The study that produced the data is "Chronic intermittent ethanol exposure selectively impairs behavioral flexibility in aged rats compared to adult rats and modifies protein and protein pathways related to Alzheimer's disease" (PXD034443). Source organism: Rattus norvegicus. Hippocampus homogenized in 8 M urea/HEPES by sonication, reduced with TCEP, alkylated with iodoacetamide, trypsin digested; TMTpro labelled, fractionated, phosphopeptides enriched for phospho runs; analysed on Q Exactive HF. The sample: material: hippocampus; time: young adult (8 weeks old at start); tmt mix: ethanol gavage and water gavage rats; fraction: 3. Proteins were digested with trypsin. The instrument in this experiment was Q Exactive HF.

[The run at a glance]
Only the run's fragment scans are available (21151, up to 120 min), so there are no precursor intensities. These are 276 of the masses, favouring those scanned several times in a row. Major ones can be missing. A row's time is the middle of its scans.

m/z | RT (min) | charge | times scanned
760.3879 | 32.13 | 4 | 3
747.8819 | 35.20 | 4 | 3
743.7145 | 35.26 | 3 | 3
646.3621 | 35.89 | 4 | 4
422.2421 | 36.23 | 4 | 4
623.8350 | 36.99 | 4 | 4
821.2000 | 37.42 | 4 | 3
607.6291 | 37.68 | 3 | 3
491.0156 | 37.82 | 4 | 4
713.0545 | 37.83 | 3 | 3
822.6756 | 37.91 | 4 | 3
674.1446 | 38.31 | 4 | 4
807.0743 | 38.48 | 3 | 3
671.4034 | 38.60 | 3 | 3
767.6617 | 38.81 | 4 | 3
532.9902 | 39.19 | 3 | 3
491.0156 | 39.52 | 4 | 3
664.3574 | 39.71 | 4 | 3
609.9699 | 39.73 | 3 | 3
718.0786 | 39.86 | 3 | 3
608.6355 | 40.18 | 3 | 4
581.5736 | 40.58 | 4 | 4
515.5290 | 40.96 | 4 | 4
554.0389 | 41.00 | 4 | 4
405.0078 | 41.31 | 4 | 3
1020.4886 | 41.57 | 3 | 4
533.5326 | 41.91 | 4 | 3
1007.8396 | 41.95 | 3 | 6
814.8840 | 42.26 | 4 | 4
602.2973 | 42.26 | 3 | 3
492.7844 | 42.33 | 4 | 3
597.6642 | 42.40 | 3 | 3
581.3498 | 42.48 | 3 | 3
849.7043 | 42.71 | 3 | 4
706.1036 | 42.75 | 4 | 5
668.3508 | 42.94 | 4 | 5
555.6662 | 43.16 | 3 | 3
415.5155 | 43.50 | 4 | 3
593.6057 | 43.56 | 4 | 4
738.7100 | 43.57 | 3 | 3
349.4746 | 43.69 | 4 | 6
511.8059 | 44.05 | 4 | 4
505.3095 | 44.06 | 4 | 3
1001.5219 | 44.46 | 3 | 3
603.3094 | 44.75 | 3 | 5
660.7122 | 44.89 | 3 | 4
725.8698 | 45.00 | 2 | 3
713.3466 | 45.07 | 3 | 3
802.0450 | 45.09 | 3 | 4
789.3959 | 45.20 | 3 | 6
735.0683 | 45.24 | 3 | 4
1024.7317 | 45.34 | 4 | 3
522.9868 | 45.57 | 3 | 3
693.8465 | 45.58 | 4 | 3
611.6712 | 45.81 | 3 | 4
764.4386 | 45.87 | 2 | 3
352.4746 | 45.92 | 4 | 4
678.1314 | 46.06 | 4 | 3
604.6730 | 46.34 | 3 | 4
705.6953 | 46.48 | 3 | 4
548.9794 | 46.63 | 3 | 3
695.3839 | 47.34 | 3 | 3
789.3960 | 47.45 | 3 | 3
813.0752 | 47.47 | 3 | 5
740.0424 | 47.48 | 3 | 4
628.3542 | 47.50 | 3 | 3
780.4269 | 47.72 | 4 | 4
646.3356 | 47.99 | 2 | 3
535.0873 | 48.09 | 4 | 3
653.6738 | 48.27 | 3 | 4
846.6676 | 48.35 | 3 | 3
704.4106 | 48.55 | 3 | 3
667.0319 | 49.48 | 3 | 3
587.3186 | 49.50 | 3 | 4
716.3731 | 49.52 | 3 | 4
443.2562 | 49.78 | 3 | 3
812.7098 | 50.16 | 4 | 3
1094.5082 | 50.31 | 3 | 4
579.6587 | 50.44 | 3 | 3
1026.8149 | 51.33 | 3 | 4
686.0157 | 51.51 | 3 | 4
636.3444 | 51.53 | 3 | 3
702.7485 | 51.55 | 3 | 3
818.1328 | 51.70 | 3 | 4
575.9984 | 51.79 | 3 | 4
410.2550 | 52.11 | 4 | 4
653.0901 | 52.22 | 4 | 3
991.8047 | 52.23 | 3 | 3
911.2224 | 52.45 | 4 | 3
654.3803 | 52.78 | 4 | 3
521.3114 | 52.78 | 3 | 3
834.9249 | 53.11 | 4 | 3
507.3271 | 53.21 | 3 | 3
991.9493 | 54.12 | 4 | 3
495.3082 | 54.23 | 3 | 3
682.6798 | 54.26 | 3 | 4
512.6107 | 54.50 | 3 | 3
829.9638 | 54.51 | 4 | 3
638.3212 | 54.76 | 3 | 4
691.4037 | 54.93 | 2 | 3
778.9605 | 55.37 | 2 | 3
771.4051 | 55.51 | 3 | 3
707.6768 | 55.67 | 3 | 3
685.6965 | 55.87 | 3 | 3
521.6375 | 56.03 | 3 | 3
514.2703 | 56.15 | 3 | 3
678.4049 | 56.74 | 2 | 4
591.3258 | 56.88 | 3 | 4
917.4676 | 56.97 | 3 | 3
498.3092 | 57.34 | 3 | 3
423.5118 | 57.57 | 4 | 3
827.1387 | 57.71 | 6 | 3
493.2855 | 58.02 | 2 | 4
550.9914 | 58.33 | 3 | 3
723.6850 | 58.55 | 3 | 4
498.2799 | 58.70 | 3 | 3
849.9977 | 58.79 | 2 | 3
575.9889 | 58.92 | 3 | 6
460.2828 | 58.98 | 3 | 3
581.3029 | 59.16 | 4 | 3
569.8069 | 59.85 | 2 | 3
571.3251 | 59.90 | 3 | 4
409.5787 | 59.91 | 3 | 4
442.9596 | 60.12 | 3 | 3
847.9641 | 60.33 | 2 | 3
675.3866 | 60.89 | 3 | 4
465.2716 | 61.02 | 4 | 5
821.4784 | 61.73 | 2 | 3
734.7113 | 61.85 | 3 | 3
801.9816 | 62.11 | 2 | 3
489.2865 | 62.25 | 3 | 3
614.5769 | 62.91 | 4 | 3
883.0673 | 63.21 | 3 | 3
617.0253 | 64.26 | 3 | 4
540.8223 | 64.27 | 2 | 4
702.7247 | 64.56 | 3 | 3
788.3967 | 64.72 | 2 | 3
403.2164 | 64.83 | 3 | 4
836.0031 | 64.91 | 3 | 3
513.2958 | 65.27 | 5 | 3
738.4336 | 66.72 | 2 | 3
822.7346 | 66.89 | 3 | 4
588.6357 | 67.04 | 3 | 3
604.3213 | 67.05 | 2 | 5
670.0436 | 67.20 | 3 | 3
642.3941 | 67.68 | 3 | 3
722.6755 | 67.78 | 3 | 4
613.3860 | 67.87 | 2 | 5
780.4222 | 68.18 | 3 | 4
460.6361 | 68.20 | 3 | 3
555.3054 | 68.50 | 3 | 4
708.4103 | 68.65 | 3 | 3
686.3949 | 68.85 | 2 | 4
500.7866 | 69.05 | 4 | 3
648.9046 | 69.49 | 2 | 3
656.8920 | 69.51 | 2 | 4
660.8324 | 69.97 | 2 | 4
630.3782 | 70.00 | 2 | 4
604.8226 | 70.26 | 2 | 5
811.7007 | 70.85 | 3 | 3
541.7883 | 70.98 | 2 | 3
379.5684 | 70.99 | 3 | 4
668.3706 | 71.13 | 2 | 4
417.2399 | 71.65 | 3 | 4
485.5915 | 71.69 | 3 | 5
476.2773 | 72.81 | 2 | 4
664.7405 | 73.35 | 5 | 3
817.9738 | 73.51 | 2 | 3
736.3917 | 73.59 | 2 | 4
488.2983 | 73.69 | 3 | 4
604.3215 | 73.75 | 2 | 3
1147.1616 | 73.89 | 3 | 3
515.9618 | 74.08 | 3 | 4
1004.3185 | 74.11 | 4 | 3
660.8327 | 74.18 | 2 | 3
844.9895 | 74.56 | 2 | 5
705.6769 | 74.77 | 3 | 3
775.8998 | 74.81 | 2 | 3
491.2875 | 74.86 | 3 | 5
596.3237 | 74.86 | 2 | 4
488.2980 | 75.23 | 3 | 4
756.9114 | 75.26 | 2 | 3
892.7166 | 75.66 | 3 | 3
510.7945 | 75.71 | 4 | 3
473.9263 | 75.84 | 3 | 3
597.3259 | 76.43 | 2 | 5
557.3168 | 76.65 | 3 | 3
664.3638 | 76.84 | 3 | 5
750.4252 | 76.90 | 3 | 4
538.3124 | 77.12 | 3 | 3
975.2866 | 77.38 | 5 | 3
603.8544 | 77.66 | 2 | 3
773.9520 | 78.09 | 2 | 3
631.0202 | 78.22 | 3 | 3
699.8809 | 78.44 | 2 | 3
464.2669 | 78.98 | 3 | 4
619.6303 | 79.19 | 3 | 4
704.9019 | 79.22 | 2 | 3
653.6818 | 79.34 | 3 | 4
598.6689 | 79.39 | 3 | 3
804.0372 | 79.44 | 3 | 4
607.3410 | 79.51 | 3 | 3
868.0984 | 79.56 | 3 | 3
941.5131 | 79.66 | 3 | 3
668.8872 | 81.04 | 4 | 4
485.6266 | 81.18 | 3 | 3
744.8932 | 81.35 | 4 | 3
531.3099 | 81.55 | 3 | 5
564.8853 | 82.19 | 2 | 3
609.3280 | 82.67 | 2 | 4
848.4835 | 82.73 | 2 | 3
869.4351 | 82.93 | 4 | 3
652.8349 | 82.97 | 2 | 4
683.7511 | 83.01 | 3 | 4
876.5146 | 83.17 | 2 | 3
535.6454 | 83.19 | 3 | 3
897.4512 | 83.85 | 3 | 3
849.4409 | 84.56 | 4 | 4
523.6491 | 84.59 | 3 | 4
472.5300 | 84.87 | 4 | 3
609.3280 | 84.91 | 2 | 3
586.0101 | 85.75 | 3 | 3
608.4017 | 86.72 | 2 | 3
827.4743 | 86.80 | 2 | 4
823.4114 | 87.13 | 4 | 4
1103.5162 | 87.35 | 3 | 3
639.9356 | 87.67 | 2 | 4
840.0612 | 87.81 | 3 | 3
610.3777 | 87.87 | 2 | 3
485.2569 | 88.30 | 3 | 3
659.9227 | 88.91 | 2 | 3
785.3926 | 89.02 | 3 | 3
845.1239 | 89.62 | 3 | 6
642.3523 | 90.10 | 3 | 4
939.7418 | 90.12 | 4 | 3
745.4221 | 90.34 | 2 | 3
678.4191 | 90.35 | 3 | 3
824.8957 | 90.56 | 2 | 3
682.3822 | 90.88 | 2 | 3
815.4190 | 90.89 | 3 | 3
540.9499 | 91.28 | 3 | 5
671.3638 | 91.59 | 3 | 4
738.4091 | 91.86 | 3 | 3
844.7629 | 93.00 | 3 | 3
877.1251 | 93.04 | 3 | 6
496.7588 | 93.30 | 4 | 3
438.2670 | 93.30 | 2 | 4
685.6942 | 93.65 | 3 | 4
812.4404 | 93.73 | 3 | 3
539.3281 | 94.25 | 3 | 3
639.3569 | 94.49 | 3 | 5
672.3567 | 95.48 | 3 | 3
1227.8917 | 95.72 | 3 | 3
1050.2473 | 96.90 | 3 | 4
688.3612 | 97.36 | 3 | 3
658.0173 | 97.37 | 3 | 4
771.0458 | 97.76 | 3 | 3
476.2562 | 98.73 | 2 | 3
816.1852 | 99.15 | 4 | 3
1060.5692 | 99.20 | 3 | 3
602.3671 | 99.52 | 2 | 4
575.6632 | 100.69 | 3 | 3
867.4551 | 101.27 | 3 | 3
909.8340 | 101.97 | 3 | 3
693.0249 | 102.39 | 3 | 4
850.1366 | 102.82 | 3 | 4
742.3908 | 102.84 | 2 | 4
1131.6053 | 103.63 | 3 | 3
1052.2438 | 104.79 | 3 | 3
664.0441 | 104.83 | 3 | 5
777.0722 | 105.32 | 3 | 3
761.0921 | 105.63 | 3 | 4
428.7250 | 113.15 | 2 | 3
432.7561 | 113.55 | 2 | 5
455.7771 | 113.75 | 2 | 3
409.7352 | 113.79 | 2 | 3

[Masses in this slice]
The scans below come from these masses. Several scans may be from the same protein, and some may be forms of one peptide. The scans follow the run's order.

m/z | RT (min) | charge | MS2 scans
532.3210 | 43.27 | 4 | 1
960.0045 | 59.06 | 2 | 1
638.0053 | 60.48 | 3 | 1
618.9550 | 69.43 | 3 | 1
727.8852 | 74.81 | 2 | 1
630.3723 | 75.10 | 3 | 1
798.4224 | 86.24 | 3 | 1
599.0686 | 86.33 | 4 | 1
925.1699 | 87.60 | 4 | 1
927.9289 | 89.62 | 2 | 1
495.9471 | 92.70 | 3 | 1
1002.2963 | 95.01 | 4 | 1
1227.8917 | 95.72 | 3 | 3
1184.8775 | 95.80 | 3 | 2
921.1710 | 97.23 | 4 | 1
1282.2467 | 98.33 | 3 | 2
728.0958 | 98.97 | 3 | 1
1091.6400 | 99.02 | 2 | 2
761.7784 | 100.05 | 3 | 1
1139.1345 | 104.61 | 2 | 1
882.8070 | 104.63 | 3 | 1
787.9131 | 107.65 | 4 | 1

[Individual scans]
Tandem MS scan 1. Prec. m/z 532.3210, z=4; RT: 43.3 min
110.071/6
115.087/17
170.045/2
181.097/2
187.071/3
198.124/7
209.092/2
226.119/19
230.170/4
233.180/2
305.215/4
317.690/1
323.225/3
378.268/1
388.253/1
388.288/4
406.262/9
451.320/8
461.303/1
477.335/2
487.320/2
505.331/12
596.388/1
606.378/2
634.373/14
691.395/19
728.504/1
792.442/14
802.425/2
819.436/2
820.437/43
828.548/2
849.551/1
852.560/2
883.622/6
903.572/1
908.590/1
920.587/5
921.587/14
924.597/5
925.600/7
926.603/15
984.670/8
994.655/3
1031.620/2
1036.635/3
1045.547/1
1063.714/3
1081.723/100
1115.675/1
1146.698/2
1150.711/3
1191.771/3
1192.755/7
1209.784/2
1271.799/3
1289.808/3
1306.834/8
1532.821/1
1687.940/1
Assigned peaks: 187.071 -> internal-EG, 198.124 -> internal-PQ-28, 226.119 -> internal-PQ, 305.215 -> cleaved tag, 378.268 -> a1, 406.262 -> b1, 451.320 -> y1, 477.335 -> a2, 487.320 -> b2-18, 505.331 -> b2, 596.388 -> y5-18(2+), 606.378 -> a3, 634.373 -> b3, 691.395 -> b4, 792.442 -> a5, 802.425 -> b5-18, 820.437 -> b5, 883.622 -> y2, 984.670 -> y3, 1045.547 -> b7, 1063.714 -> y4-18, 1081.723 -> y4, 1191.771 -> y5-18, 1192.755 -> y5-17, 1209.784 -> y5, 1289.808 -> y6-17, 1306.834 -> y6
Peptide candidates:
1. [TMTpro]-TVEGEPQPTK[TMTpro]K[TMTpro] 99%

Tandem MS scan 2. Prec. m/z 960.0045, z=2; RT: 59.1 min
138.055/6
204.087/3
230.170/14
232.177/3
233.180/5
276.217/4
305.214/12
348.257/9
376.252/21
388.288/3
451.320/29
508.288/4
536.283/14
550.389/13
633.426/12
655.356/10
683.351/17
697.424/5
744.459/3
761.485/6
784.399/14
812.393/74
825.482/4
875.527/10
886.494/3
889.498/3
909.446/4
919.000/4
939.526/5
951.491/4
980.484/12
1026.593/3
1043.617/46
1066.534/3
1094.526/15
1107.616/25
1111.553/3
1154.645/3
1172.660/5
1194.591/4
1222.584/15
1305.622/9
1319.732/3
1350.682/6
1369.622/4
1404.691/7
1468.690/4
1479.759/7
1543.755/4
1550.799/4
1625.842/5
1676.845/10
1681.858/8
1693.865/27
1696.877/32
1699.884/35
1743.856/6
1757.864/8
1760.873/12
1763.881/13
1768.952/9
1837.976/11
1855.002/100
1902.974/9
Assigned peaks: 305.214 -> cleaved tag, 348.257 -> a1, 376.252 -> b1, 451.320 -> y1, 508.288 -> a2, 536.283 -> b2, 550.389 -> y2, 633.426 -> y3-64, 655.356 -> a3, 683.351 -> b3, 697.424 -> y3, 761.485 -> y4-64, 784.399 -> a4, 812.393 -> b4, 825.482 -> y4, 875.527 -> y5-64, 909.446 -> b5, 939.526 -> y5, 951.491 -> parent-17(2+), 980.484 -> b6, 1043.617 -> y7-64, 1066.534 -> a7, 1094.526 -> b7, 1107.616 -> y7, 1172.660 -> y8-64, 1194.591 -> a8, 1222.584 -> b8, 1305.622 -> b9-64, 1319.732 -> y9-64, 1369.622 -> b9, 1404.691 -> b10-64, 1468.690 -> b10, 1479.759 -> y10-64, 1543.755 -> y10
Peptide candidates:
1. [TMTpro]-AC[Carbamidomethyl]FEPANQM[Oxidation]VK[TMTpro] 99%

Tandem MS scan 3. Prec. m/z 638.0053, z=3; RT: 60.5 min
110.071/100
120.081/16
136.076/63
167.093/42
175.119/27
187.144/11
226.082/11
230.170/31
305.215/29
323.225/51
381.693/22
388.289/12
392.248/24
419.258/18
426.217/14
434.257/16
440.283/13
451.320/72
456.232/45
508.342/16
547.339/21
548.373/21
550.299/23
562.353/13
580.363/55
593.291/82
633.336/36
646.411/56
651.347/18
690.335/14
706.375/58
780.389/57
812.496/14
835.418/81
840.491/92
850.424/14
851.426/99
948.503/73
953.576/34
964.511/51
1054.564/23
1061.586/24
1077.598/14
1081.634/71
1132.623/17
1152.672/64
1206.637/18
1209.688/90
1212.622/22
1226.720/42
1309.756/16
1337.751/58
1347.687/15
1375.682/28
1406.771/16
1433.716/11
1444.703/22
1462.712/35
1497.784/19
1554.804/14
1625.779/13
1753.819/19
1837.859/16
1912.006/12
Assigned peaks: 110.071 -> immonium H, 175.119 -> y1, 305.215 -> cleaved tag, 419.258 -> b1, 456.232 -> y4, 550.299 -> b2, 593.291 -> y5, 633.336 -> b3-18, 651.347 -> b3, 706.375 -> y6, 780.389 -> b4, 835.418 -> y7, 851.426 -> b5, 948.503 -> y8, 964.511 -> b6, 1061.586 -> y9, 1077.598 -> b7, 1132.623 -> y10, 1206.637 -> b8, 1912.006 -> parent
Peptide candidates:
1. [TMTpro]-NMTEALLELHGHSR 99%

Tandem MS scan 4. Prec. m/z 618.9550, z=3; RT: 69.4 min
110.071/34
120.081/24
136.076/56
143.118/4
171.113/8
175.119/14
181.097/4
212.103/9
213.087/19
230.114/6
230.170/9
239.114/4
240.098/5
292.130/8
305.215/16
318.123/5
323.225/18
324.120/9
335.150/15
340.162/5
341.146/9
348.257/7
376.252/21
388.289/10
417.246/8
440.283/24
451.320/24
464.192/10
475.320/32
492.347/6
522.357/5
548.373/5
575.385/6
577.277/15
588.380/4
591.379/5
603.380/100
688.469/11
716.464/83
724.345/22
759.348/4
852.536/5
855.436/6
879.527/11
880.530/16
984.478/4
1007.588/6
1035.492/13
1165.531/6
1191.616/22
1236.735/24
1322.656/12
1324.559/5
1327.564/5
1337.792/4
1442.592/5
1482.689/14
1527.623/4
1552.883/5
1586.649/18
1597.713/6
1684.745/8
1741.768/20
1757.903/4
Assigned peaks: 120.081 -> immonium F, 136.076 -> immonium Y, 175.119 -> y1, 305.215 -> cleaved tag, 318.123 -> y2-17, 335.150 -> y2, 464.192 -> y3, 475.320 -> b2, 577.277 -> y4, 724.345 -> y5
Peptide candidates:
1. [TMTpro]-LGSDC[Carbamidomethyl]MYFLEC[Carbamidomethyl]R 99%

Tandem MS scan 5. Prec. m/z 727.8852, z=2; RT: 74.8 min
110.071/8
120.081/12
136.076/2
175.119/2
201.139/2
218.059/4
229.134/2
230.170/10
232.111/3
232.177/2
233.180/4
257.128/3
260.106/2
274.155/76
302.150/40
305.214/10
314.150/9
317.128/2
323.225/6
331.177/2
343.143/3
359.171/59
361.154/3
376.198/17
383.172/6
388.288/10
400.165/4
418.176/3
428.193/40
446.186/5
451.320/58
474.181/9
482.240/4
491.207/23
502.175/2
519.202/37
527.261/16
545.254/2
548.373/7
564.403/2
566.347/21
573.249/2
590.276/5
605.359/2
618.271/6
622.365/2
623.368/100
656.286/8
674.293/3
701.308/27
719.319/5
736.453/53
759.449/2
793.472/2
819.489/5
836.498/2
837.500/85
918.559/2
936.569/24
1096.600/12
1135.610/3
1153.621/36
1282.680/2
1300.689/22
Assigned peaks: none made
Peptide candidates: no confident match

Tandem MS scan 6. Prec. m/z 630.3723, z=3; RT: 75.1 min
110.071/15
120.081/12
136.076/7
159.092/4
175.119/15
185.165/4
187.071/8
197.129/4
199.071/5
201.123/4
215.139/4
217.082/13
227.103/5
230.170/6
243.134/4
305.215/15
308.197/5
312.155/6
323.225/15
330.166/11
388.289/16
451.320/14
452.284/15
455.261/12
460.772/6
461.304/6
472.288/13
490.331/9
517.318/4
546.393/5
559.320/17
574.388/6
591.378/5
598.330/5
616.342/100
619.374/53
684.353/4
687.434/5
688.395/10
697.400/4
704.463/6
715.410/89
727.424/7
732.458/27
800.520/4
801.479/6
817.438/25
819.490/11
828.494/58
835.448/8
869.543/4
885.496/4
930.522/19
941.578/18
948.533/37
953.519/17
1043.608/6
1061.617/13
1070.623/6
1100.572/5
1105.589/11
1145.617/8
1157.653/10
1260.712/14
Assigned peaks: 175.119 -> y1, 187.071 -> internal-GE, 199.071 -> internal-SE-18, 201.123 -> internal-IS, 215.139 -> internal-EI-28, 217.082 -> internal-SE, 243.134 -> internal-EI, 305.215 -> cleaved tag, 312.155 -> internal-EIS-18, 330.166 -> internal-EIS, 455.261 -> y4-17, 472.288 -> y4, 490.331 -> b2, 559.320 -> y5, 591.378 -> a3, 598.330 -> y6-18, 616.342 -> y6, 619.374 -> b3, 697.400 -> y7-18, 704.463 -> a4, 715.410 -> y7, 732.458 -> b4, 801.479 -> b5-18, 819.490 -> b5, 828.494 -> y8, 930.522 -> b6-18, 941.578 -> y9, 948.533 -> b6, 1043.608 -> b7-18, 1061.617 -> b7, 1070.623 -> y10, 1157.653 -> y11
Peptide candidates:
1. K[TMTpro]GEISELLVGSPSIR 98%

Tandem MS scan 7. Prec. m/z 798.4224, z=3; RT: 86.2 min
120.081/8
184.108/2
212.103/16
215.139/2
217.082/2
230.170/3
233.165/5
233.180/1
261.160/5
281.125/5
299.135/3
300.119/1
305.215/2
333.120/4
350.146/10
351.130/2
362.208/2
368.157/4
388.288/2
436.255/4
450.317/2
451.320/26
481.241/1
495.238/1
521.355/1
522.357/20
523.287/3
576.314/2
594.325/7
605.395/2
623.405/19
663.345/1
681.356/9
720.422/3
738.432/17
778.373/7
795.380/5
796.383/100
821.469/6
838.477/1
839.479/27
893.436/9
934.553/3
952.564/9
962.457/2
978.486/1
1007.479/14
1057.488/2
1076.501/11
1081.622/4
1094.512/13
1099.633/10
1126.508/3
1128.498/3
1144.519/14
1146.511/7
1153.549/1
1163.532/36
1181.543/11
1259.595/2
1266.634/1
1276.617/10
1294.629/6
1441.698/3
Assigned peaks: 120.081 -> immonium F, 184.108 -> internal-PN-28, 212.103 -> internal-PN, 215.139 -> internal-LT, 217.082 -> internal-TD, 233.165 -> internal-IF-28, 261.160 -> internal-IF, 281.125 -> internal-PNS-18, 299.135 -> internal-PNS, 300.119 -> internal-SDP, 305.215 -> cleaved tag, 362.208 -> internal-FLT, 436.255 -> b1, 451.320 -> y1, 522.357 -> y2, 523.287 -> b2, 576.314 -> b3-18, 594.325 -> b3, 605.395 -> y3-18, 623.405 -> y3, 663.345 -> b4-18, 681.356 -> b4, 720.422 -> y4-18, 738.432 -> y4, 778.373 -> b5-18, 796.383 -> b5, 821.469 -> y5-18, 839.479 -> y5, 893.436 -> b6, 934.553 -> y6-18, 952.564 -> y6, 1007.479 -> b7, 1076.501 -> b8-18, 1081.622 -> y7-18, 1094.512 -> b8, 1099.633 -> y7, 1153.549 -> a9, 1163.532 -> b9-18, 1181.543 -> b9, 1266.634 -> a10, 1276.617 -> b10-18, 1294.629 -> b10, 1441.698 -> b11
Peptide candidates:
1. [TMTpro]-MSASDPNSSIFLTDTAK[TMTpro] 99%

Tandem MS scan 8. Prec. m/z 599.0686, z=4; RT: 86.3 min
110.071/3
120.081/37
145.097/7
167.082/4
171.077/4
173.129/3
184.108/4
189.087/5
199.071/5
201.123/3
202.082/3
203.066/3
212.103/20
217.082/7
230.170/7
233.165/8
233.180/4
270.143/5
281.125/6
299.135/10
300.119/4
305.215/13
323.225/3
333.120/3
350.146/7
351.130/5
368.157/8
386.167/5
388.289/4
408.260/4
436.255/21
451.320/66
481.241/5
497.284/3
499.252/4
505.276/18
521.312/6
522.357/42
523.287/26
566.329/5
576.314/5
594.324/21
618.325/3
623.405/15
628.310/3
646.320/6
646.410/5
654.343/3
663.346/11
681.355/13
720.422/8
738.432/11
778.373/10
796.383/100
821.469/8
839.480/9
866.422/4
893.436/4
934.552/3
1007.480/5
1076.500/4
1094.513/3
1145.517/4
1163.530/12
The same neutral mass as scan 7, in a different charge state and at about the same time. The peaks in common include scan 7's b6, b7, b8, y1, y2, y3, y4 and y5.
Assigned peaks: 120.081 -> immonium F, 173.129 -> internal-SI-28, 184.108 -> internal-PN-28, 189.087 -> internal-TD-28, 199.071 -> internal-TD-18, 201.123 -> internal-SI, 202.082 -> internal-NS, 203.066 -> internal-SD, 212.103 -> internal-PN, 217.082 -> internal-TD, 281.125 -> internal-PNS-18, 299.135 -> internal-PNS, 300.119 -> internal-SDP, 305.215 -> cleaved tag, 386.167 -> internal-PNSS, 408.260 -> a1, 436.255 -> b1, 451.320 -> y1, 499.252 -> internal-PNSSI, 505.276 -> b2-18, 522.357 -> y2, 523.287 -> b2, 566.329 -> a3, 576.314 -> b3-18, 594.324 -> b3, 623.405 -> y3, 646.320 -> internal-PNSSIF, 663.346 -> b4-18, 681.355 -> b4, 720.422 -> y4-18, 738.432 -> y4, 778.373 -> b5-18, 796.383 -> b5, 821.469 -> y5-18, 839.480 -> y5, 893.436 -> b6, 934.552 -> y6-18, 1007.480 -> b7, 1076.500 -> b8-18, 1094.513 -> b8, 1163.530 -> b9-18
Peptide candidates:
1. [TMTpro]-MSASDPNSSIFLTDTAK[TMTpro] 99%

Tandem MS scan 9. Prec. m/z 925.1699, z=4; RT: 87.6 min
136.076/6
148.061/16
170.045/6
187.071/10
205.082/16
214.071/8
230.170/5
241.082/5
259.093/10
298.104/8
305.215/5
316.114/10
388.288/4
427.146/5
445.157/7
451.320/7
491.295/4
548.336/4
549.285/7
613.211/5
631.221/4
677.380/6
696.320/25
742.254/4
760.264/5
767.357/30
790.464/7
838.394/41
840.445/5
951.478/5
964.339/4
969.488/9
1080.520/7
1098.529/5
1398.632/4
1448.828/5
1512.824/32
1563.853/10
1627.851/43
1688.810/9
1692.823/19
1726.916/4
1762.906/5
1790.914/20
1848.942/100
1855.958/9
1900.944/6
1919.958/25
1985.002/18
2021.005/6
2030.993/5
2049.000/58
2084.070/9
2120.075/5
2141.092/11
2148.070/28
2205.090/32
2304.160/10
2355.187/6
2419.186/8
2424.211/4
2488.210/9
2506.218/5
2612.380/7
Assigned peaks: 136.076 -> immonium Y, 148.061 -> y1, 187.071 -> internal-EG, 259.093 -> y2-18, 305.215 -> cleaved tag, 316.114 -> y3-18, 445.157 -> y4-18, 548.336 -> internal-K[TMTpro]D, 549.285 -> b2, 677.380 -> internal-EK[TMTpro]D, 696.320 -> b3, 760.264 -> y7-18, 767.357 -> b4, 790.464 -> internal-LEK[TMTpro]D, 838.394 -> b5, 840.445 -> internal-EK[TMTpro]DY, 951.478 -> b6, 964.339 -> y9, 1080.520 -> b7, 1448.828 -> b8-64, 1512.824 -> b8, 1563.853 -> b9-64, 1627.851 -> b9, 1726.916 -> b10-64, 1790.914 -> b10, 1855.958 -> b11-64, 1919.958 -> b11, 1985.002 -> b12-64, 2021.005 -> a12, 2030.993 -> b12-18, 2049.000 -> b12, 2084.070 -> b13-64, 2120.075 -> a13, 2141.092 -> b14-64, 2148.070 -> b13, 2205.090 -> b14, 2304.160 -> b15, 2355.187 -> b16-64, 2419.186 -> b16, 2488.210 -> b17-18, 2506.218 -> b17
Peptide candidates:
1. [TMTpro]-EDM[Oxidation]AALEK[TMTpro]DYEEVGVDSVEGEGEEEGEE 98%

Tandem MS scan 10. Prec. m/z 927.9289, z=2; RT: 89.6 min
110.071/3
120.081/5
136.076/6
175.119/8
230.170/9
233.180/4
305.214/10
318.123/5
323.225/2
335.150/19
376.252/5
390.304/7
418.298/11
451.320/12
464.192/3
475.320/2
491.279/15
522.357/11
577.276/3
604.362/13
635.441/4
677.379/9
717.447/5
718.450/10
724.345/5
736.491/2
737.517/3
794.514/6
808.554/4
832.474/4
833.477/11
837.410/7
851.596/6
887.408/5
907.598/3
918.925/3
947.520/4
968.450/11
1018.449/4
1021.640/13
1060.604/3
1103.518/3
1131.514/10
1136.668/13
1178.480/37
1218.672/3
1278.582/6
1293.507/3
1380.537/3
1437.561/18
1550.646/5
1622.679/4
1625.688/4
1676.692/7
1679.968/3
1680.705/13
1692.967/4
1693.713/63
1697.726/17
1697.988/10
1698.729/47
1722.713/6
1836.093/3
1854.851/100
Same neutral mass as scan 4, in a different charge state, but 20 min later. Shared peaks include that scan's b2, y1, y2, y3, y4 and y5.
Assigned peaks: 120.081 -> immonium F, 136.076 -> immonium Y, 175.119 -> y1, 305.214 -> cleaved tag, 318.123 -> y2-17, 335.150 -> y2, 390.304 -> a1, 418.298 -> b1, 464.192 -> y3, 475.320 -> b2, 577.276 -> y4, 677.379 -> b4, 724.345 -> y5, 837.410 -> b5, 887.408 -> y6, 918.925 -> parent-18(2+), 968.450 -> b6, 1018.449 -> y7, 1103.518 -> a7, 1131.514 -> b7, 1178.480 -> y8, 1278.582 -> b8, 1293.507 -> y9, 1380.537 -> y10, 1437.561 -> y11, 1854.851 -> parent
Peptide candidates:
1. [TMTpro]-LGSDC[Carbamidomethyl]MYFLEC[Carbamidomethyl]R 99%

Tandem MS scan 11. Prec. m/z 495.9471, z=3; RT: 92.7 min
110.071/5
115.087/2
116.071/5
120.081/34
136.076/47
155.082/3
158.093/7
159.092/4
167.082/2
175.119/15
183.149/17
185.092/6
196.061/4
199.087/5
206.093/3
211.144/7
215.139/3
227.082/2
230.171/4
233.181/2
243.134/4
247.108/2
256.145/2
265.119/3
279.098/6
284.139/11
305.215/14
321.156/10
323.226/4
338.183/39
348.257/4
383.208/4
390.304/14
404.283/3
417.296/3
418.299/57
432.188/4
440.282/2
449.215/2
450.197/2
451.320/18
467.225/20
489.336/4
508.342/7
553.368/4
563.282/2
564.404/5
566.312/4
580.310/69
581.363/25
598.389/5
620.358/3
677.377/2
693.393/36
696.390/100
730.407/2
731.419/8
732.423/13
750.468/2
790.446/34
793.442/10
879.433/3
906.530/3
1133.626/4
Assigned peaks: 136.076 -> immonium Y, 158.093 -> y1-17, 175.119 -> y1, 183.149 -> internal-PL-28, 211.144 -> internal-PL, 215.139 -> internal-LE-28, 243.134 -> internal-LE, 279.098 -> internal-YD, 305.215 -> cleaved tag, 321.156 -> y2-17, 338.183 -> y2, 390.304 -> a1, 418.299 -> b1, 449.215 -> y3-18, 450.197 -> y3-17, 467.225 -> y3, 553.368 -> a2, 563.282 -> y4-17, 580.310 -> y4, 581.363 -> b2, 693.393 -> y5, 696.390 -> b3, 790.446 -> y6, 793.442 -> b4, 906.530 -> b5
Peptide candidates:
1. [TMTpro]-LYDPLLEYR 99%

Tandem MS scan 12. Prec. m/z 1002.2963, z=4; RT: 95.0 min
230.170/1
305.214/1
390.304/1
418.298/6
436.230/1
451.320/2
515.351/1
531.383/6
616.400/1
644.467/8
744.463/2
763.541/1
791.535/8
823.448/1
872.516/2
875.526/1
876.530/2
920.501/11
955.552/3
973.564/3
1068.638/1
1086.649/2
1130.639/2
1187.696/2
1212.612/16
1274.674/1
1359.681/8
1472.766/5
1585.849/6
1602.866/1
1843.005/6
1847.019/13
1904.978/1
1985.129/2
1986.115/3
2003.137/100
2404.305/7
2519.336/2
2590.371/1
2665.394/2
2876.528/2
Assigned peaks: 305.214 -> cleaved tag, 451.320 -> y1, 515.351 -> b2, 616.400 -> b3, 744.463 -> b4, 823.448 -> y5, 872.516 -> b5, 920.501 -> y6, 955.552 -> b6-18, 973.564 -> b6, 1068.638 -> b7-18, 1086.649 -> b7, 1130.639 -> y8, 1187.696 -> b8, 1585.849 -> b12-17, 1602.866 -> b12, 2404.305 -> y20, 2519.336 -> y21, 2590.371 -> y22, 2876.528 -> b24
Peptide candidates:
1. [TMTpro]-PLTQQTLTTQADPSSEERPPALPLPLPGGEEK[TMTpro] 85%

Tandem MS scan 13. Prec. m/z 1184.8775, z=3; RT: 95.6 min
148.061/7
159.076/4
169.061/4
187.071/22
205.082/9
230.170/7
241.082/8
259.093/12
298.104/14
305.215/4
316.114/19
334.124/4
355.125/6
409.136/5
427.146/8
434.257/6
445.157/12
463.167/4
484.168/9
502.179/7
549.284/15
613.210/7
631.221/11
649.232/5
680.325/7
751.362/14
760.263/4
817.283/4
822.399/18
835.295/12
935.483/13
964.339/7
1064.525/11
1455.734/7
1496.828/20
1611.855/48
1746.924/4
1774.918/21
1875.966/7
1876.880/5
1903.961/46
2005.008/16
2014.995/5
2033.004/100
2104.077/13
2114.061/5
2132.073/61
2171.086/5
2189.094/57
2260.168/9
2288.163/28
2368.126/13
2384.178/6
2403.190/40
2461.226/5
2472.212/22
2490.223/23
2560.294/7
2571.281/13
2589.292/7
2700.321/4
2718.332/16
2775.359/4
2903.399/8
Compared with scan 9, the neutral mass is about 145.04 Da lighter. Shared peaks include scan 9's b2 and y1. Shifted by that mass: scan 9's b7 to 935.483 (b6 here), b11 to 1774.918 (b10 here), b12 to 1903.961 (b11 here).
Assigned peaks: 148.061 -> y1, 187.071 -> y2-18, 205.082 -> y2, 241.082 -> internal-EE-18, 259.093 -> internal-EE, 305.215 -> cleaved tag, 316.114 -> y3-18, 334.124 -> y3, 434.257 -> b1, 445.157 -> y4-18, 463.167 -> y4, 549.284 -> b2, 631.221 -> y6-18, 649.232 -> y6, 680.325 -> b3, 751.362 -> b4, 760.263 -> y7-18, 817.283 -> y8-18, 822.399 -> b5, 835.295 -> y8, 935.483 -> b6, 964.339 -> y9, 1064.525 -> b7, 1496.828 -> b8, 1611.855 -> b9, 1746.924 -> a10, 1774.918 -> b10, 1875.966 -> a11, 1903.961 -> b11, 2005.008 -> a12, 2014.995 -> b12-18, 2033.004 -> b12, 2104.077 -> a13, 2114.061 -> b13-18, 2132.073 -> b13, 2171.086 -> b14-18, 2189.094 -> b14, 2260.168 -> a15, 2288.163 -> b15, 2403.190 -> b16, 2472.212 -> b17-18, 2490.223 -> b17, 2571.281 -> b18-18, 2589.292 -> b18, 2700.321 -> b19-18, 2718.332 -> b19, 2775.359 -> b20
Peptide candidates:
1. [TMTpro]-EDMAALEK[TMTpro]DYEEVGVDSVEGEGEEEGE 99%

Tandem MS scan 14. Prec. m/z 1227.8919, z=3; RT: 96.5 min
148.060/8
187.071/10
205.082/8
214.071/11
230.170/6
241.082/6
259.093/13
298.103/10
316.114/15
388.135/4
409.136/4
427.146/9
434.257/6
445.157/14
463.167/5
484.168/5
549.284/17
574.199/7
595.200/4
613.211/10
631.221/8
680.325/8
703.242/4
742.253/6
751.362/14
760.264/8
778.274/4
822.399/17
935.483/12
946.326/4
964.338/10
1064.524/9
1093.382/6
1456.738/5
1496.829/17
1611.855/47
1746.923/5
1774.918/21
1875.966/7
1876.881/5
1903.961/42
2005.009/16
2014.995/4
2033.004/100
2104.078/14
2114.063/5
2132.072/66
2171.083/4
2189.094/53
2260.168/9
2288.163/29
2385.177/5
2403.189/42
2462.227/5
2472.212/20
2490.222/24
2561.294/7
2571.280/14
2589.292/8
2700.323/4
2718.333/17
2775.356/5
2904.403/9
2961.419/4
Compared with scan 9, the neutral mass is about 16.00 Da lighter. Recurring here: that scan's b2, y1 and y9. Moved by the same mass: scan 9's b3 to 680.325, b4 to 751.362, b5 to 822.399, b6 to 935.483, b7 to 1064.524.
Assigned peaks: 148.060 -> y1, 187.071 -> internal-EG, 259.093 -> y2-18, 316.114 -> y3-18, 388.135 -> internal-EEE, 434.257 -> b1, 445.157 -> y4-18, 463.167 -> y4, 549.284 -> b2, 574.199 -> y5-18, 680.325 -> b3, 703.242 -> y6-18, 751.362 -> b4, 760.264 -> y7-18, 778.274 -> y7, 822.399 -> b5, 935.483 -> b6, 946.326 -> y9-18, 964.338 -> y9, 1064.524 -> b7, 1093.382 -> y10, 1496.829 -> b8, 1611.855 -> b9, 1746.923 -> a10, 1774.918 -> b10, 1875.966 -> a11, 1903.961 -> b11, 2005.009 -> a12, 2014.995 -> b12-18, 2033.004 -> b12, 2104.078 -> a13, 2114.063 -> b13-18, 2132.072 -> b13, 2171.083 -> b14-18, 2189.094 -> b14, 2260.168 -> a15, 2288.163 -> b15, 2385.177 -> b16-18, 2403.189 -> b16, 2462.227 -> a17, 2472.212 -> b17-18, 2490.222 -> b17, 2561.294 -> a18, 2571.280 -> b18-18, 2589.292 -> b18, 2700.323 -> b19-18, 2718.333 -> b19, 2775.356 -> b20, 2904.403 -> b21, 2961.419 -> b22
Peptide candidates:
1. [TMTpro]-EDMAALEK[TMTpro]DYEEVGVDSVEGEGEEEGEE 99%

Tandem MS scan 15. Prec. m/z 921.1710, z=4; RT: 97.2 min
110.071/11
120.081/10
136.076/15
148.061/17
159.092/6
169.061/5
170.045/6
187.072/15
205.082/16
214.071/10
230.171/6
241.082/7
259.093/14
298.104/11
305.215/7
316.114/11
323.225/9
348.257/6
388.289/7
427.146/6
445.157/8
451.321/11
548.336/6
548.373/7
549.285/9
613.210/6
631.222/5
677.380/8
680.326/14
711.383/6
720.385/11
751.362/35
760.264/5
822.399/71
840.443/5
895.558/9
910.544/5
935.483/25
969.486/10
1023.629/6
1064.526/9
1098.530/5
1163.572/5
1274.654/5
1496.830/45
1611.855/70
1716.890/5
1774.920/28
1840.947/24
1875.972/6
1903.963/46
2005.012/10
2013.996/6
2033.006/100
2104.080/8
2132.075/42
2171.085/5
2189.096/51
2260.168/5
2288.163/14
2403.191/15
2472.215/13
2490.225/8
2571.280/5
Same neutral mass as scan 14, at another charge. The peaks in common include scan 14's b11, b12, b13, b14, b15, b16, b17 and y1.
Assigned peaks: 136.076 -> immonium Y, 148.061 -> y1, 169.061 -> internal-EG-18, 187.072 -> internal-EG, 259.093 -> y2-18, 305.215 -> cleaved tag, 316.114 -> y3-18, 445.157 -> y4-18, 548.336 -> internal-K[TMTpro]D, 549.285 -> b2, 677.380 -> internal-EK[TMTpro]D, 680.326 -> b3, 751.362 -> b4, 760.264 -> y7-18, 822.399 -> b5, 840.443 -> internal-EK[TMTpro]DY, 935.483 -> b6, 1064.526 -> b7, 1496.830 -> b8, 1611.855 -> b9, 1774.920 -> b10, 1875.972 -> a11, 1903.963 -> b11, 2005.012 -> a12, 2033.006 -> b12, 2104.080 -> a13, 2132.075 -> b13, 2171.085 -> b14-18, 2189.096 -> b14, 2260.168 -> a15, 2288.163 -> b15, 2403.191 -> b16, 2472.215 -> b17-18, 2490.225 -> b17, 2571.280 -> b18-18
Peptide candidates:
1. [TMTpro]-EDMAALEK[TMTpro]DYEEVGVDSVEGEGEEEGEE 98%

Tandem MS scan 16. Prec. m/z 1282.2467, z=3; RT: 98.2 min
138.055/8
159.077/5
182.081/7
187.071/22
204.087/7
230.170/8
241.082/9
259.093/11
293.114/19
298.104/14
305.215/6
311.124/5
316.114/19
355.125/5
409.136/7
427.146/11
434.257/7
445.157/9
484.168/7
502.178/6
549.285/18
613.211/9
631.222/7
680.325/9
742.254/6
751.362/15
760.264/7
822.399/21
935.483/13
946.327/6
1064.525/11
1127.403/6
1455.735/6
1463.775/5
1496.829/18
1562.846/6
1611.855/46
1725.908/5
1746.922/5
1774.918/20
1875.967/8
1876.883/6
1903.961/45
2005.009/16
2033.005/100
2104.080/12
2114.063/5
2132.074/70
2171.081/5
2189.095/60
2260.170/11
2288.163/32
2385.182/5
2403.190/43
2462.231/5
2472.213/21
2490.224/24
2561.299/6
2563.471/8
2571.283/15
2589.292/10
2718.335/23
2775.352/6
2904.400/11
Relative to scan 15, this peptide measures about 163.06 Da heavier. The peaks in common include that scan's b10, b11, b12, b13, b14, b15, b16 and b17. Shifted by that mass: scan 15's y1 to 311.124 (y2 here).
Assigned peaks: 159.077 -> internal-EG-28, 182.081 -> y1, 187.071 -> internal-EG, 241.082 -> internal-EE-18, 259.093 -> internal-EE, 293.114 -> y2-18, 298.104 -> internal-EGE-18, 305.215 -> cleaved tag, 311.124 -> y2, 316.114 -> internal-EGE, 434.257 -> b1, 445.157 -> internal-EGEE, 549.285 -> b2, 680.325 -> b3, 751.362 -> b4, 822.399 -> b5, 935.483 -> b6, 1064.525 -> b7, 1127.403 -> y10, 1496.829 -> b8, 1611.855 -> b9, 1746.922 -> a10, 1774.918 -> b10, 1875.967 -> a11, 1903.961 -> b11, 2005.009 -> a12, 2033.005 -> b12, 2104.080 -> a13, 2114.063 -> b13-18, 2132.074 -> b13, 2171.081 -> b14-18, 2189.095 -> b14, 2260.170 -> a15, 2288.163 -> b15, 2385.182 -> b16-18, 2403.190 -> b16, 2462.231 -> a17, 2472.213 -> b17-18, 2490.224 -> b17, 2561.299 -> a18, 2571.283 -> b18-18, 2589.292 -> b18, 2718.335 -> b19, 2775.352 -> b20, 2904.400 -> b21
Peptide candidates:
1. [TMTpro]-EDMAALEK[TMTpro]DYEEVGVDSVEGEGEEEGEEY 99%

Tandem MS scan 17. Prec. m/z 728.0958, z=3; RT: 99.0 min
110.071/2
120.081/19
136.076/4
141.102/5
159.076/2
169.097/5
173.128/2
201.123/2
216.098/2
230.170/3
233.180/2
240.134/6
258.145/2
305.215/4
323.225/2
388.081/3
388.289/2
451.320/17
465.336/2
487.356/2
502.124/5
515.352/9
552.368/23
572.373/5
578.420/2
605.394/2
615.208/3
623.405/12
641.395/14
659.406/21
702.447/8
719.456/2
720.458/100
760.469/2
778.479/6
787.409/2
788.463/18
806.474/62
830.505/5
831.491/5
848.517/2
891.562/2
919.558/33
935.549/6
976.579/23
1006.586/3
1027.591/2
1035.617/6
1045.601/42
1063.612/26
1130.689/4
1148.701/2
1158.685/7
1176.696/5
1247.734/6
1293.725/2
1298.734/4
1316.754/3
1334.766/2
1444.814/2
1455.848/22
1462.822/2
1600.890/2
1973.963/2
Assigned peaks: 120.081 -> immonium F, 141.102 -> internal-PA-28, 159.076 -> internal-AS, 169.097 -> internal-PA, 173.128 -> internal-SL-28, 201.123 -> internal-SL, 216.098 -> internal-SQ, 240.134 -> internal-IGS-18, 258.145 -> internal-IGS, 305.215 -> cleaved tag, 451.320 -> y1, 487.356 -> a2, 515.352 -> b2, 552.368 -> y2, 572.373 -> b3, 605.394 -> y3-18, 623.405 -> y3, 641.395 -> b4-18, 659.406 -> b4, 702.447 -> y4-18, 720.458 -> y4, 778.479 -> a5, 788.463 -> b5-18, 806.474 -> b5, 830.505 -> y5-18, 831.491 -> y5-17, 848.517 -> y5, 891.562 -> a6, 919.558 -> b6, 935.549 -> y6, 976.579 -> b7, 1006.586 -> y7, 1035.617 -> a8, 1045.601 -> b8-18, 1063.612 -> b8, 1148.701 -> a9, 1158.685 -> b9-18, 1176.696 -> b9, 1247.734 -> b10, 1316.754 -> b11-18, 1334.766 -> b11, 1444.814 -> b12-18, 1462.822 -> b12
Peptide candidates:
1. [TMTpro]-PIGSFLGSLASQPATK[TMTpro] 99%

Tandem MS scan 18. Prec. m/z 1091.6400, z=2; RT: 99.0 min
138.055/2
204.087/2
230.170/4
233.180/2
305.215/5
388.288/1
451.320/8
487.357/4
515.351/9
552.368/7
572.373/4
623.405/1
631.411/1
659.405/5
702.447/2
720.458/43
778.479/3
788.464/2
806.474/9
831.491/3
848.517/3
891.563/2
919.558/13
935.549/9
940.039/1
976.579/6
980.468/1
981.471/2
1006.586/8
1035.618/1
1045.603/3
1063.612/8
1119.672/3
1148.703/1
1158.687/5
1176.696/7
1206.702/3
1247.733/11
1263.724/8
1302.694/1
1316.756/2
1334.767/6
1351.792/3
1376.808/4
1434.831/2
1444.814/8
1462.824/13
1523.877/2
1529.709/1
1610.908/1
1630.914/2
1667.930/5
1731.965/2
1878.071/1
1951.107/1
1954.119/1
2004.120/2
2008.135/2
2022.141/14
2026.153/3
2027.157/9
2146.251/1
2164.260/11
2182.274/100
The same neutral mass as scan 17, in a different charge state and at about the same time. Recurring here: that scan's b12, y1, y2, y3, y4, y5, y6 and y7.
Assigned peaks: 305.215 -> cleaved tag, 451.320 -> y1, 487.357 -> a2, 515.351 -> b2, 552.368 -> y2, 572.373 -> b3, 623.405 -> y3, 631.411 -> a4, 659.405 -> b4, 702.447 -> y4-18, 720.458 -> y4, 778.479 -> a5, 788.464 -> b5-18, 806.474 -> b5, 831.491 -> y5-17, 848.517 -> y5, 891.563 -> a6, 919.558 -> b6, 935.549 -> y6, 976.579 -> b7, 1006.586 -> y7, 1035.618 -> a8, 1045.603 -> b8-18, 1063.612 -> b8, 1119.672 -> y8, 1148.703 -> a9, 1158.687 -> b9-18, 1176.696 -> b9, 1206.702 -> y9, 1247.733 -> b10, 1263.724 -> y10, 1316.756 -> b11-18, 1334.767 -> b11, 1376.808 -> y11, 1434.831 -> a12, 1444.814 -> b12-18, 1462.824 -> b12, 1523.877 -> y12, 1610.908 -> y13, 1630.914 -> b14, 1667.930 -> y14, 1731.965 -> b15, 2182.274 -> parent
Peptide candidates:
1. [TMTpro]-PIGSFLGSLASQPATK[TMTpro] 99%

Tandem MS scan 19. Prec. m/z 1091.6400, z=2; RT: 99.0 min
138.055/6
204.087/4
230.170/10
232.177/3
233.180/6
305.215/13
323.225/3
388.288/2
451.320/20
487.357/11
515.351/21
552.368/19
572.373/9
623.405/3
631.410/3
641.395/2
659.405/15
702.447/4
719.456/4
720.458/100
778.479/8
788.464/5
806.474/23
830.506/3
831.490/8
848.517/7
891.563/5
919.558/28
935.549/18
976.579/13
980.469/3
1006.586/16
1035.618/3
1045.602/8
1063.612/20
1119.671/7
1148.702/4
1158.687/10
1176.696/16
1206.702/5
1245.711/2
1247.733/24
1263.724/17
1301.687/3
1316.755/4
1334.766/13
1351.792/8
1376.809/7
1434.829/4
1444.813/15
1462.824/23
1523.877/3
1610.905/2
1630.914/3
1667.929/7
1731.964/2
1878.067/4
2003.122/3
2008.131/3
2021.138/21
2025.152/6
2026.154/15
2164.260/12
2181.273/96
Same precursor as scan 18 and at about the same time. The peaks in common include that scan's y7, y8, y9, y10, y11, y12, y13 and y14.
Assigned peaks: 305.215 -> cleaved tag, 451.320 -> y1, 487.357 -> a2, 515.351 -> b2, 552.368 -> y2, 572.373 -> b3, 623.405 -> y3, 631.410 -> a4, 641.395 -> b4-18, 659.405 -> b4, 702.447 -> y4-18, 720.458 -> y4, 778.479 -> a5, 788.464 -> b5-18, 806.474 -> b5, 830.506 -> y5-18, 831.490 -> y5-17, 848.517 -> y5, 891.563 -> a6, 919.558 -> b6, 935.549 -> y6, 976.579 -> b7, 1006.586 -> y7, 1035.618 -> a8, 1045.602 -> b8-18, 1063.612 -> b8, 1119.671 -> y8, 1148.702 -> a9, 1158.687 -> b9-18, 1176.696 -> b9, 1206.702 -> y9, 1245.711 -> y10-18, 1247.733 -> b10, 1263.724 -> y10, 1316.755 -> b11-18, 1334.766 -> b11, 1376.809 -> y11, 1434.829 -> a12, 1444.813 -> b12-18, 1462.824 -> b12, 1523.877 -> y12, 1610.905 -> y13, 1630.914 -> b14, 1667.929 -> y14, 1731.964 -> b15
Peptide candidates:
1. [TMTpro]-PIGSFLGSLASQPATK[TMTpro] 99%

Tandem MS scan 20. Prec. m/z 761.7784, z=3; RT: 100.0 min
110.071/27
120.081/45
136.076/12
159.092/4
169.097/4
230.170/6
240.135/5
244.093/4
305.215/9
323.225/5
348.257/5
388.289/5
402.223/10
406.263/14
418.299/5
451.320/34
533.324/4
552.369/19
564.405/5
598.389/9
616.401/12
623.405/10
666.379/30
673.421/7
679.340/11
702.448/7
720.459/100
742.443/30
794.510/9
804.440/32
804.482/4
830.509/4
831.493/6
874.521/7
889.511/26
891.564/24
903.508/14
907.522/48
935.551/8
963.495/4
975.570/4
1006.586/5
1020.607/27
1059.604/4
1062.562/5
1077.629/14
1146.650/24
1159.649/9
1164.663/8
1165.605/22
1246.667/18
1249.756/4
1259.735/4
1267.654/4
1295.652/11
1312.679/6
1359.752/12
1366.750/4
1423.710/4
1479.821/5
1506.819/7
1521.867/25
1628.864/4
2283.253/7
Relative to scan 17, the neutral mass is about 101.05 Da heavier. Shared peaks include scan 17's y1, y2, y3, y4, y6 and y7. Moved by the same mass: that scan's b2 to 616.401 (b3 here), b3 to 673.421 (b4 here), b5 to 907.522 (b6 here), b6 to 1020.607 (b7 here), b7 to 1077.629 (b8 here).
Assigned peaks: 120.081 -> immonium F, 169.097 -> internal-PA, 305.215 -> cleaved tag, 406.263 -> b1, 451.320 -> y1, 552.369 -> y2, 598.389 -> b3-18, 616.401 -> b3, 623.405 -> y3, 673.421 -> b4, 702.448 -> y4-18, 720.459 -> y4, 742.443 -> b5-18, 830.509 -> y5-18, 831.493 -> y5-17, 889.511 -> b6-18, 907.522 -> b6, 935.551 -> y6, 1006.586 -> y7, 1020.607 -> b7, 1077.629 -> b8, 1146.650 -> b9-18, 1164.663 -> b9, 1259.735 -> b10-18
Peptide candidates:
1. [TMTpro]-TPIGSFLGSLASQPATK[TMTpro] 99%

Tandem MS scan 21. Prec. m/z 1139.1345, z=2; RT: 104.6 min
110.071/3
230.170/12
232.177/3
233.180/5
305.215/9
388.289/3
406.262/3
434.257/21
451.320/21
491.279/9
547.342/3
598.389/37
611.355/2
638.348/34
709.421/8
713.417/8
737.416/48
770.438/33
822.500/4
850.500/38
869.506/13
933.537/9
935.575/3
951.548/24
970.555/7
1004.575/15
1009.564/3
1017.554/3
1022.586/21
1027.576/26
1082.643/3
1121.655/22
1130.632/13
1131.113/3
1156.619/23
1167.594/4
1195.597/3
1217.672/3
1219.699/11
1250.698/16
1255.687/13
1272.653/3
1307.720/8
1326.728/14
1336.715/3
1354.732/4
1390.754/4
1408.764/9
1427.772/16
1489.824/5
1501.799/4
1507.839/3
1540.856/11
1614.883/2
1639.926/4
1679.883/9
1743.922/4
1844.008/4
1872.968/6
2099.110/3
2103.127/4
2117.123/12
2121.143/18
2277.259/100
Assigned peaks: 305.215 -> cleaved tag, 406.262 -> a1, 434.257 -> b1, 451.320 -> y1, 491.279 -> b2, 598.389 -> y2, 638.348 -> b3, 709.421 -> a4, 713.417 -> y3, 737.416 -> b4, 770.438 -> y4, 822.500 -> a5, 850.500 -> b5, 869.506 -> y5, 933.537 -> b6-18, 951.548 -> b6, 970.555 -> y6, 1004.575 -> b7-18, 1009.564 -> y7-18, 1022.586 -> b7, 1027.576 -> y7, 1121.655 -> b8, 1130.632 -> parent-17(2+), 1156.619 -> y8, 1250.698 -> b9, 1255.687 -> y9, 1307.720 -> b10, 1326.728 -> y10, 1390.754 -> b11-18, 1408.764 -> b11, 1427.772 -> y11, 1489.824 -> b12-18, 1507.839 -> b12, 1540.856 -> y12, 1639.926 -> y13, 1679.883 -> b14, 1844.008 -> y15, 2277.259 -> parent
Peptide candidates:
1. [TMTpro]-EGFVLTAVEGTVGDFK[TMTpro] 99%

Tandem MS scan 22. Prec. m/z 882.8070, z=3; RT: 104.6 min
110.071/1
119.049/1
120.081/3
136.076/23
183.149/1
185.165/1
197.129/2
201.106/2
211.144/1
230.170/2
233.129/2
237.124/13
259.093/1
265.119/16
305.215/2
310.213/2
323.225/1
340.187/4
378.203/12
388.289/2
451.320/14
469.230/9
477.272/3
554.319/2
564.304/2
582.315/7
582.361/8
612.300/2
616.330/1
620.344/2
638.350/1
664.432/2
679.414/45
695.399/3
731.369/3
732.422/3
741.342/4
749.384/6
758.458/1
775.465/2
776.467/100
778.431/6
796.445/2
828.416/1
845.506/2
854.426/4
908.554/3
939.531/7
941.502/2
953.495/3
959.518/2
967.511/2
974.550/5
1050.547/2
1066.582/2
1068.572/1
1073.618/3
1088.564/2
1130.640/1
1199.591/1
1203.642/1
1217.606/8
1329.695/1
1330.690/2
Assigned peaks: 136.076 -> immonium Y, 183.149 -> internal-PL-28, 211.144 -> internal-PL, 237.124 -> a2, 259.093 -> internal-EE, 265.119 -> b2, 305.215 -> cleaved tag, 340.187 -> internal-PLE, 378.203 -> b3, 451.320 -> y1, 469.230 -> internal-PLEE, 477.272 -> b4, 564.304 -> b5, 582.315 -> internal-PLEEI, 582.361 -> y2, 679.414 -> y3, 695.399 -> internal-PLEEII, 731.369 -> b7-18, 749.384 -> b7, 758.458 -> y4-18, 776.467 -> y4, 939.531 -> y5, 941.502 -> b9-18, 959.518 -> b9, 1088.564 -> b10, 1199.591 -> b11-18, 1203.642 -> y7, 1217.606 -> b11, 1330.690 -> b12
Peptide candidates:
1. TYLVSGQPLEEIITYYPPMK[TMTpro] 99%

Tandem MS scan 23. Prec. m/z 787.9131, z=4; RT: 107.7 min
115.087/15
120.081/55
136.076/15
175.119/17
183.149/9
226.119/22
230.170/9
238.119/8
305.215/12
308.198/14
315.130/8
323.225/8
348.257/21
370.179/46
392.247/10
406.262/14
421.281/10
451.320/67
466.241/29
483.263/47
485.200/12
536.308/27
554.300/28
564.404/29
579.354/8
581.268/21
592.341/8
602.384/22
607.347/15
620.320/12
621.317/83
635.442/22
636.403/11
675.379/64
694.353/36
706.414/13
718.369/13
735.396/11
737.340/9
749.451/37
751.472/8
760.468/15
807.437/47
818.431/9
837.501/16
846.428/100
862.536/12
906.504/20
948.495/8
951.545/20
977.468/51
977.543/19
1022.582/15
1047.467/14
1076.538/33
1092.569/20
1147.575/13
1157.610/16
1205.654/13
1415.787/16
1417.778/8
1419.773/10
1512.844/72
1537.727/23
Assigned peaks: 120.081 -> immonium F, 136.076 -> immonium Y, 175.119 -> y1, 226.119 -> internal-PQ, 305.215 -> cleaved tag, 308.198 -> internal-PPL, 315.130 -> internal-AEN, 392.247 -> b1, 421.281 -> internal-PPLL, 466.241 -> y3, 536.308 -> internal-PPLLD, 581.268 -> y4, 607.347 -> internal-PPLLDA, 621.317 -> b3, 694.353 -> y5, 718.369 -> b4, 807.437 -> y6, 818.431 -> a5, 846.428 -> b5, 906.504 -> y7, 977.468 -> b6, 977.543 -> y8, 1076.538 -> b7, 1092.569 -> y9, 1147.575 -> b8, 1205.654 -> y10, 1415.787 -> y12, 1512.844 -> y13, 1537.727 -> b11
Peptide candidates:
1. [TMTpro]-SNDPQMVAENFVPPLLDAVLIDYQR 99%

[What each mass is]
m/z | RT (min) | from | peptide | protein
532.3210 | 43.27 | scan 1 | [TMTpro]-TVEGEPQPTK[TMTpro]K[TMTpro] | Pikfyve
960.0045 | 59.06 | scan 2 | [TMTpro]-AC[Carbamidomethyl]FEPANQM[Oxidation]VK[TMTpro] | Tuba1b (or a close relative)
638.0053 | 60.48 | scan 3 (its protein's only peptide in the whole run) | [TMTpro]-NMTEALLELHGHSR | Coro2b (rests on one peptide)
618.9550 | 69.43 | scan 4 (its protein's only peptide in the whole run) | [TMTpro]-LGSDC[Carbamidomethyl]MYFLEC[Carbamidomethyl]R | Rnf14 (rests on one peptide)
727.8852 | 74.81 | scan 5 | unknown | -
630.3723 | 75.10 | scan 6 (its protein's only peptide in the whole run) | K[TMTpro]GEISELLVGSPSIR | Bsdc1 (rests on one peptide)
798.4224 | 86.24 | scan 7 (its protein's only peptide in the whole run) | [TMTpro]-MSASDPNSSIFLTDTAK[TMTpro] | Wars1 (rests on one peptide)
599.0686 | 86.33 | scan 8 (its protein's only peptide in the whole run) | [TMTpro]-MSASDPNSSIFLTDTAK[TMTpro] | Wars1 (rests on one peptide)
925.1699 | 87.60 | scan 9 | [TMTpro]-EDM[Oxidation]AALEK[TMTpro]DYEEVGVDSVEGEGEEEGEE | Tuba1b (or a close relative)
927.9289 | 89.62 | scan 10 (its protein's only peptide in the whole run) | [TMTpro]-LGSDC[Carbamidomethyl]MYFLEC[Carbamidomethyl]R | Rnf14 (rests on one peptide)
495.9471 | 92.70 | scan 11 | [TMTpro]-LYDPLLEYR | Mtmr2
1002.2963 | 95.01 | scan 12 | [TMTpro]-PLTQQTLTTQADPSSEERPPALPLPLPGGEEK[TMTpro] | Syt3
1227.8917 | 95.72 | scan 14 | [TMTpro]-EDMAALEK[TMTpro]DYEEVGVDSVEGEGEEEGEE | Tuba1b (or a close relative)
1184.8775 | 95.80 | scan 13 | [TMTpro]-EDMAALEK[TMTpro]DYEEVGVDSVEGEGEEEGE | Tuba1b (or a close relative)
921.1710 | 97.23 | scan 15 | [TMTpro]-EDMAALEK[TMTpro]DYEEVGVDSVEGEGEEEGEE | Tuba1b (or a close relative)
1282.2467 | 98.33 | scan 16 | [TMTpro]-EDMAALEK[TMTpro]DYEEVGVDSVEGEGEEEGEEY | Tuba1b (or a close relative)
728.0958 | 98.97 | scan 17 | [TMTpro]-PIGSFLGSLASQPATK[TMTpro] | Acat1
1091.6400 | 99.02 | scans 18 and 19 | [TMTpro]-PIGSFLGSLASQPATK[TMTpro] | Acat1
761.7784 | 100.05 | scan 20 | [TMTpro]-TPIGSFLGSLASQPATK[TMTpro] | Acat1
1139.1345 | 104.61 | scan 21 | [TMTpro]-EGFVLTAVEGTVGDFK[TMTpro] | Nomo1
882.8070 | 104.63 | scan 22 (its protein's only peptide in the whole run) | TYLVSGQPLEEIITYYPPMK[TMTpro] | Ptges2 (rests on one peptide)
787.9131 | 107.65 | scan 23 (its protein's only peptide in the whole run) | [TMTpro]-SNDPQMVAENFVPPLLDAVLIDYQR | Xpo1 (rests on one peptide)

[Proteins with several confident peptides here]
- Scans 2, 9, 13, 14, 15 and 16: 4 peptides of Tubulin alpha-1B chain (Tuba1b, Q6P9V9). These scans cover residues 294-304 and 423-451 of its 451 residues. Each could also come from a close relative.
- Scans 17, 18, 19 and 20: 2 peptides of Acetyl-CoA acetyltransferase, mitochondrial (Acat1, P17764). These scans cover residues 47-63 of its 424 residues.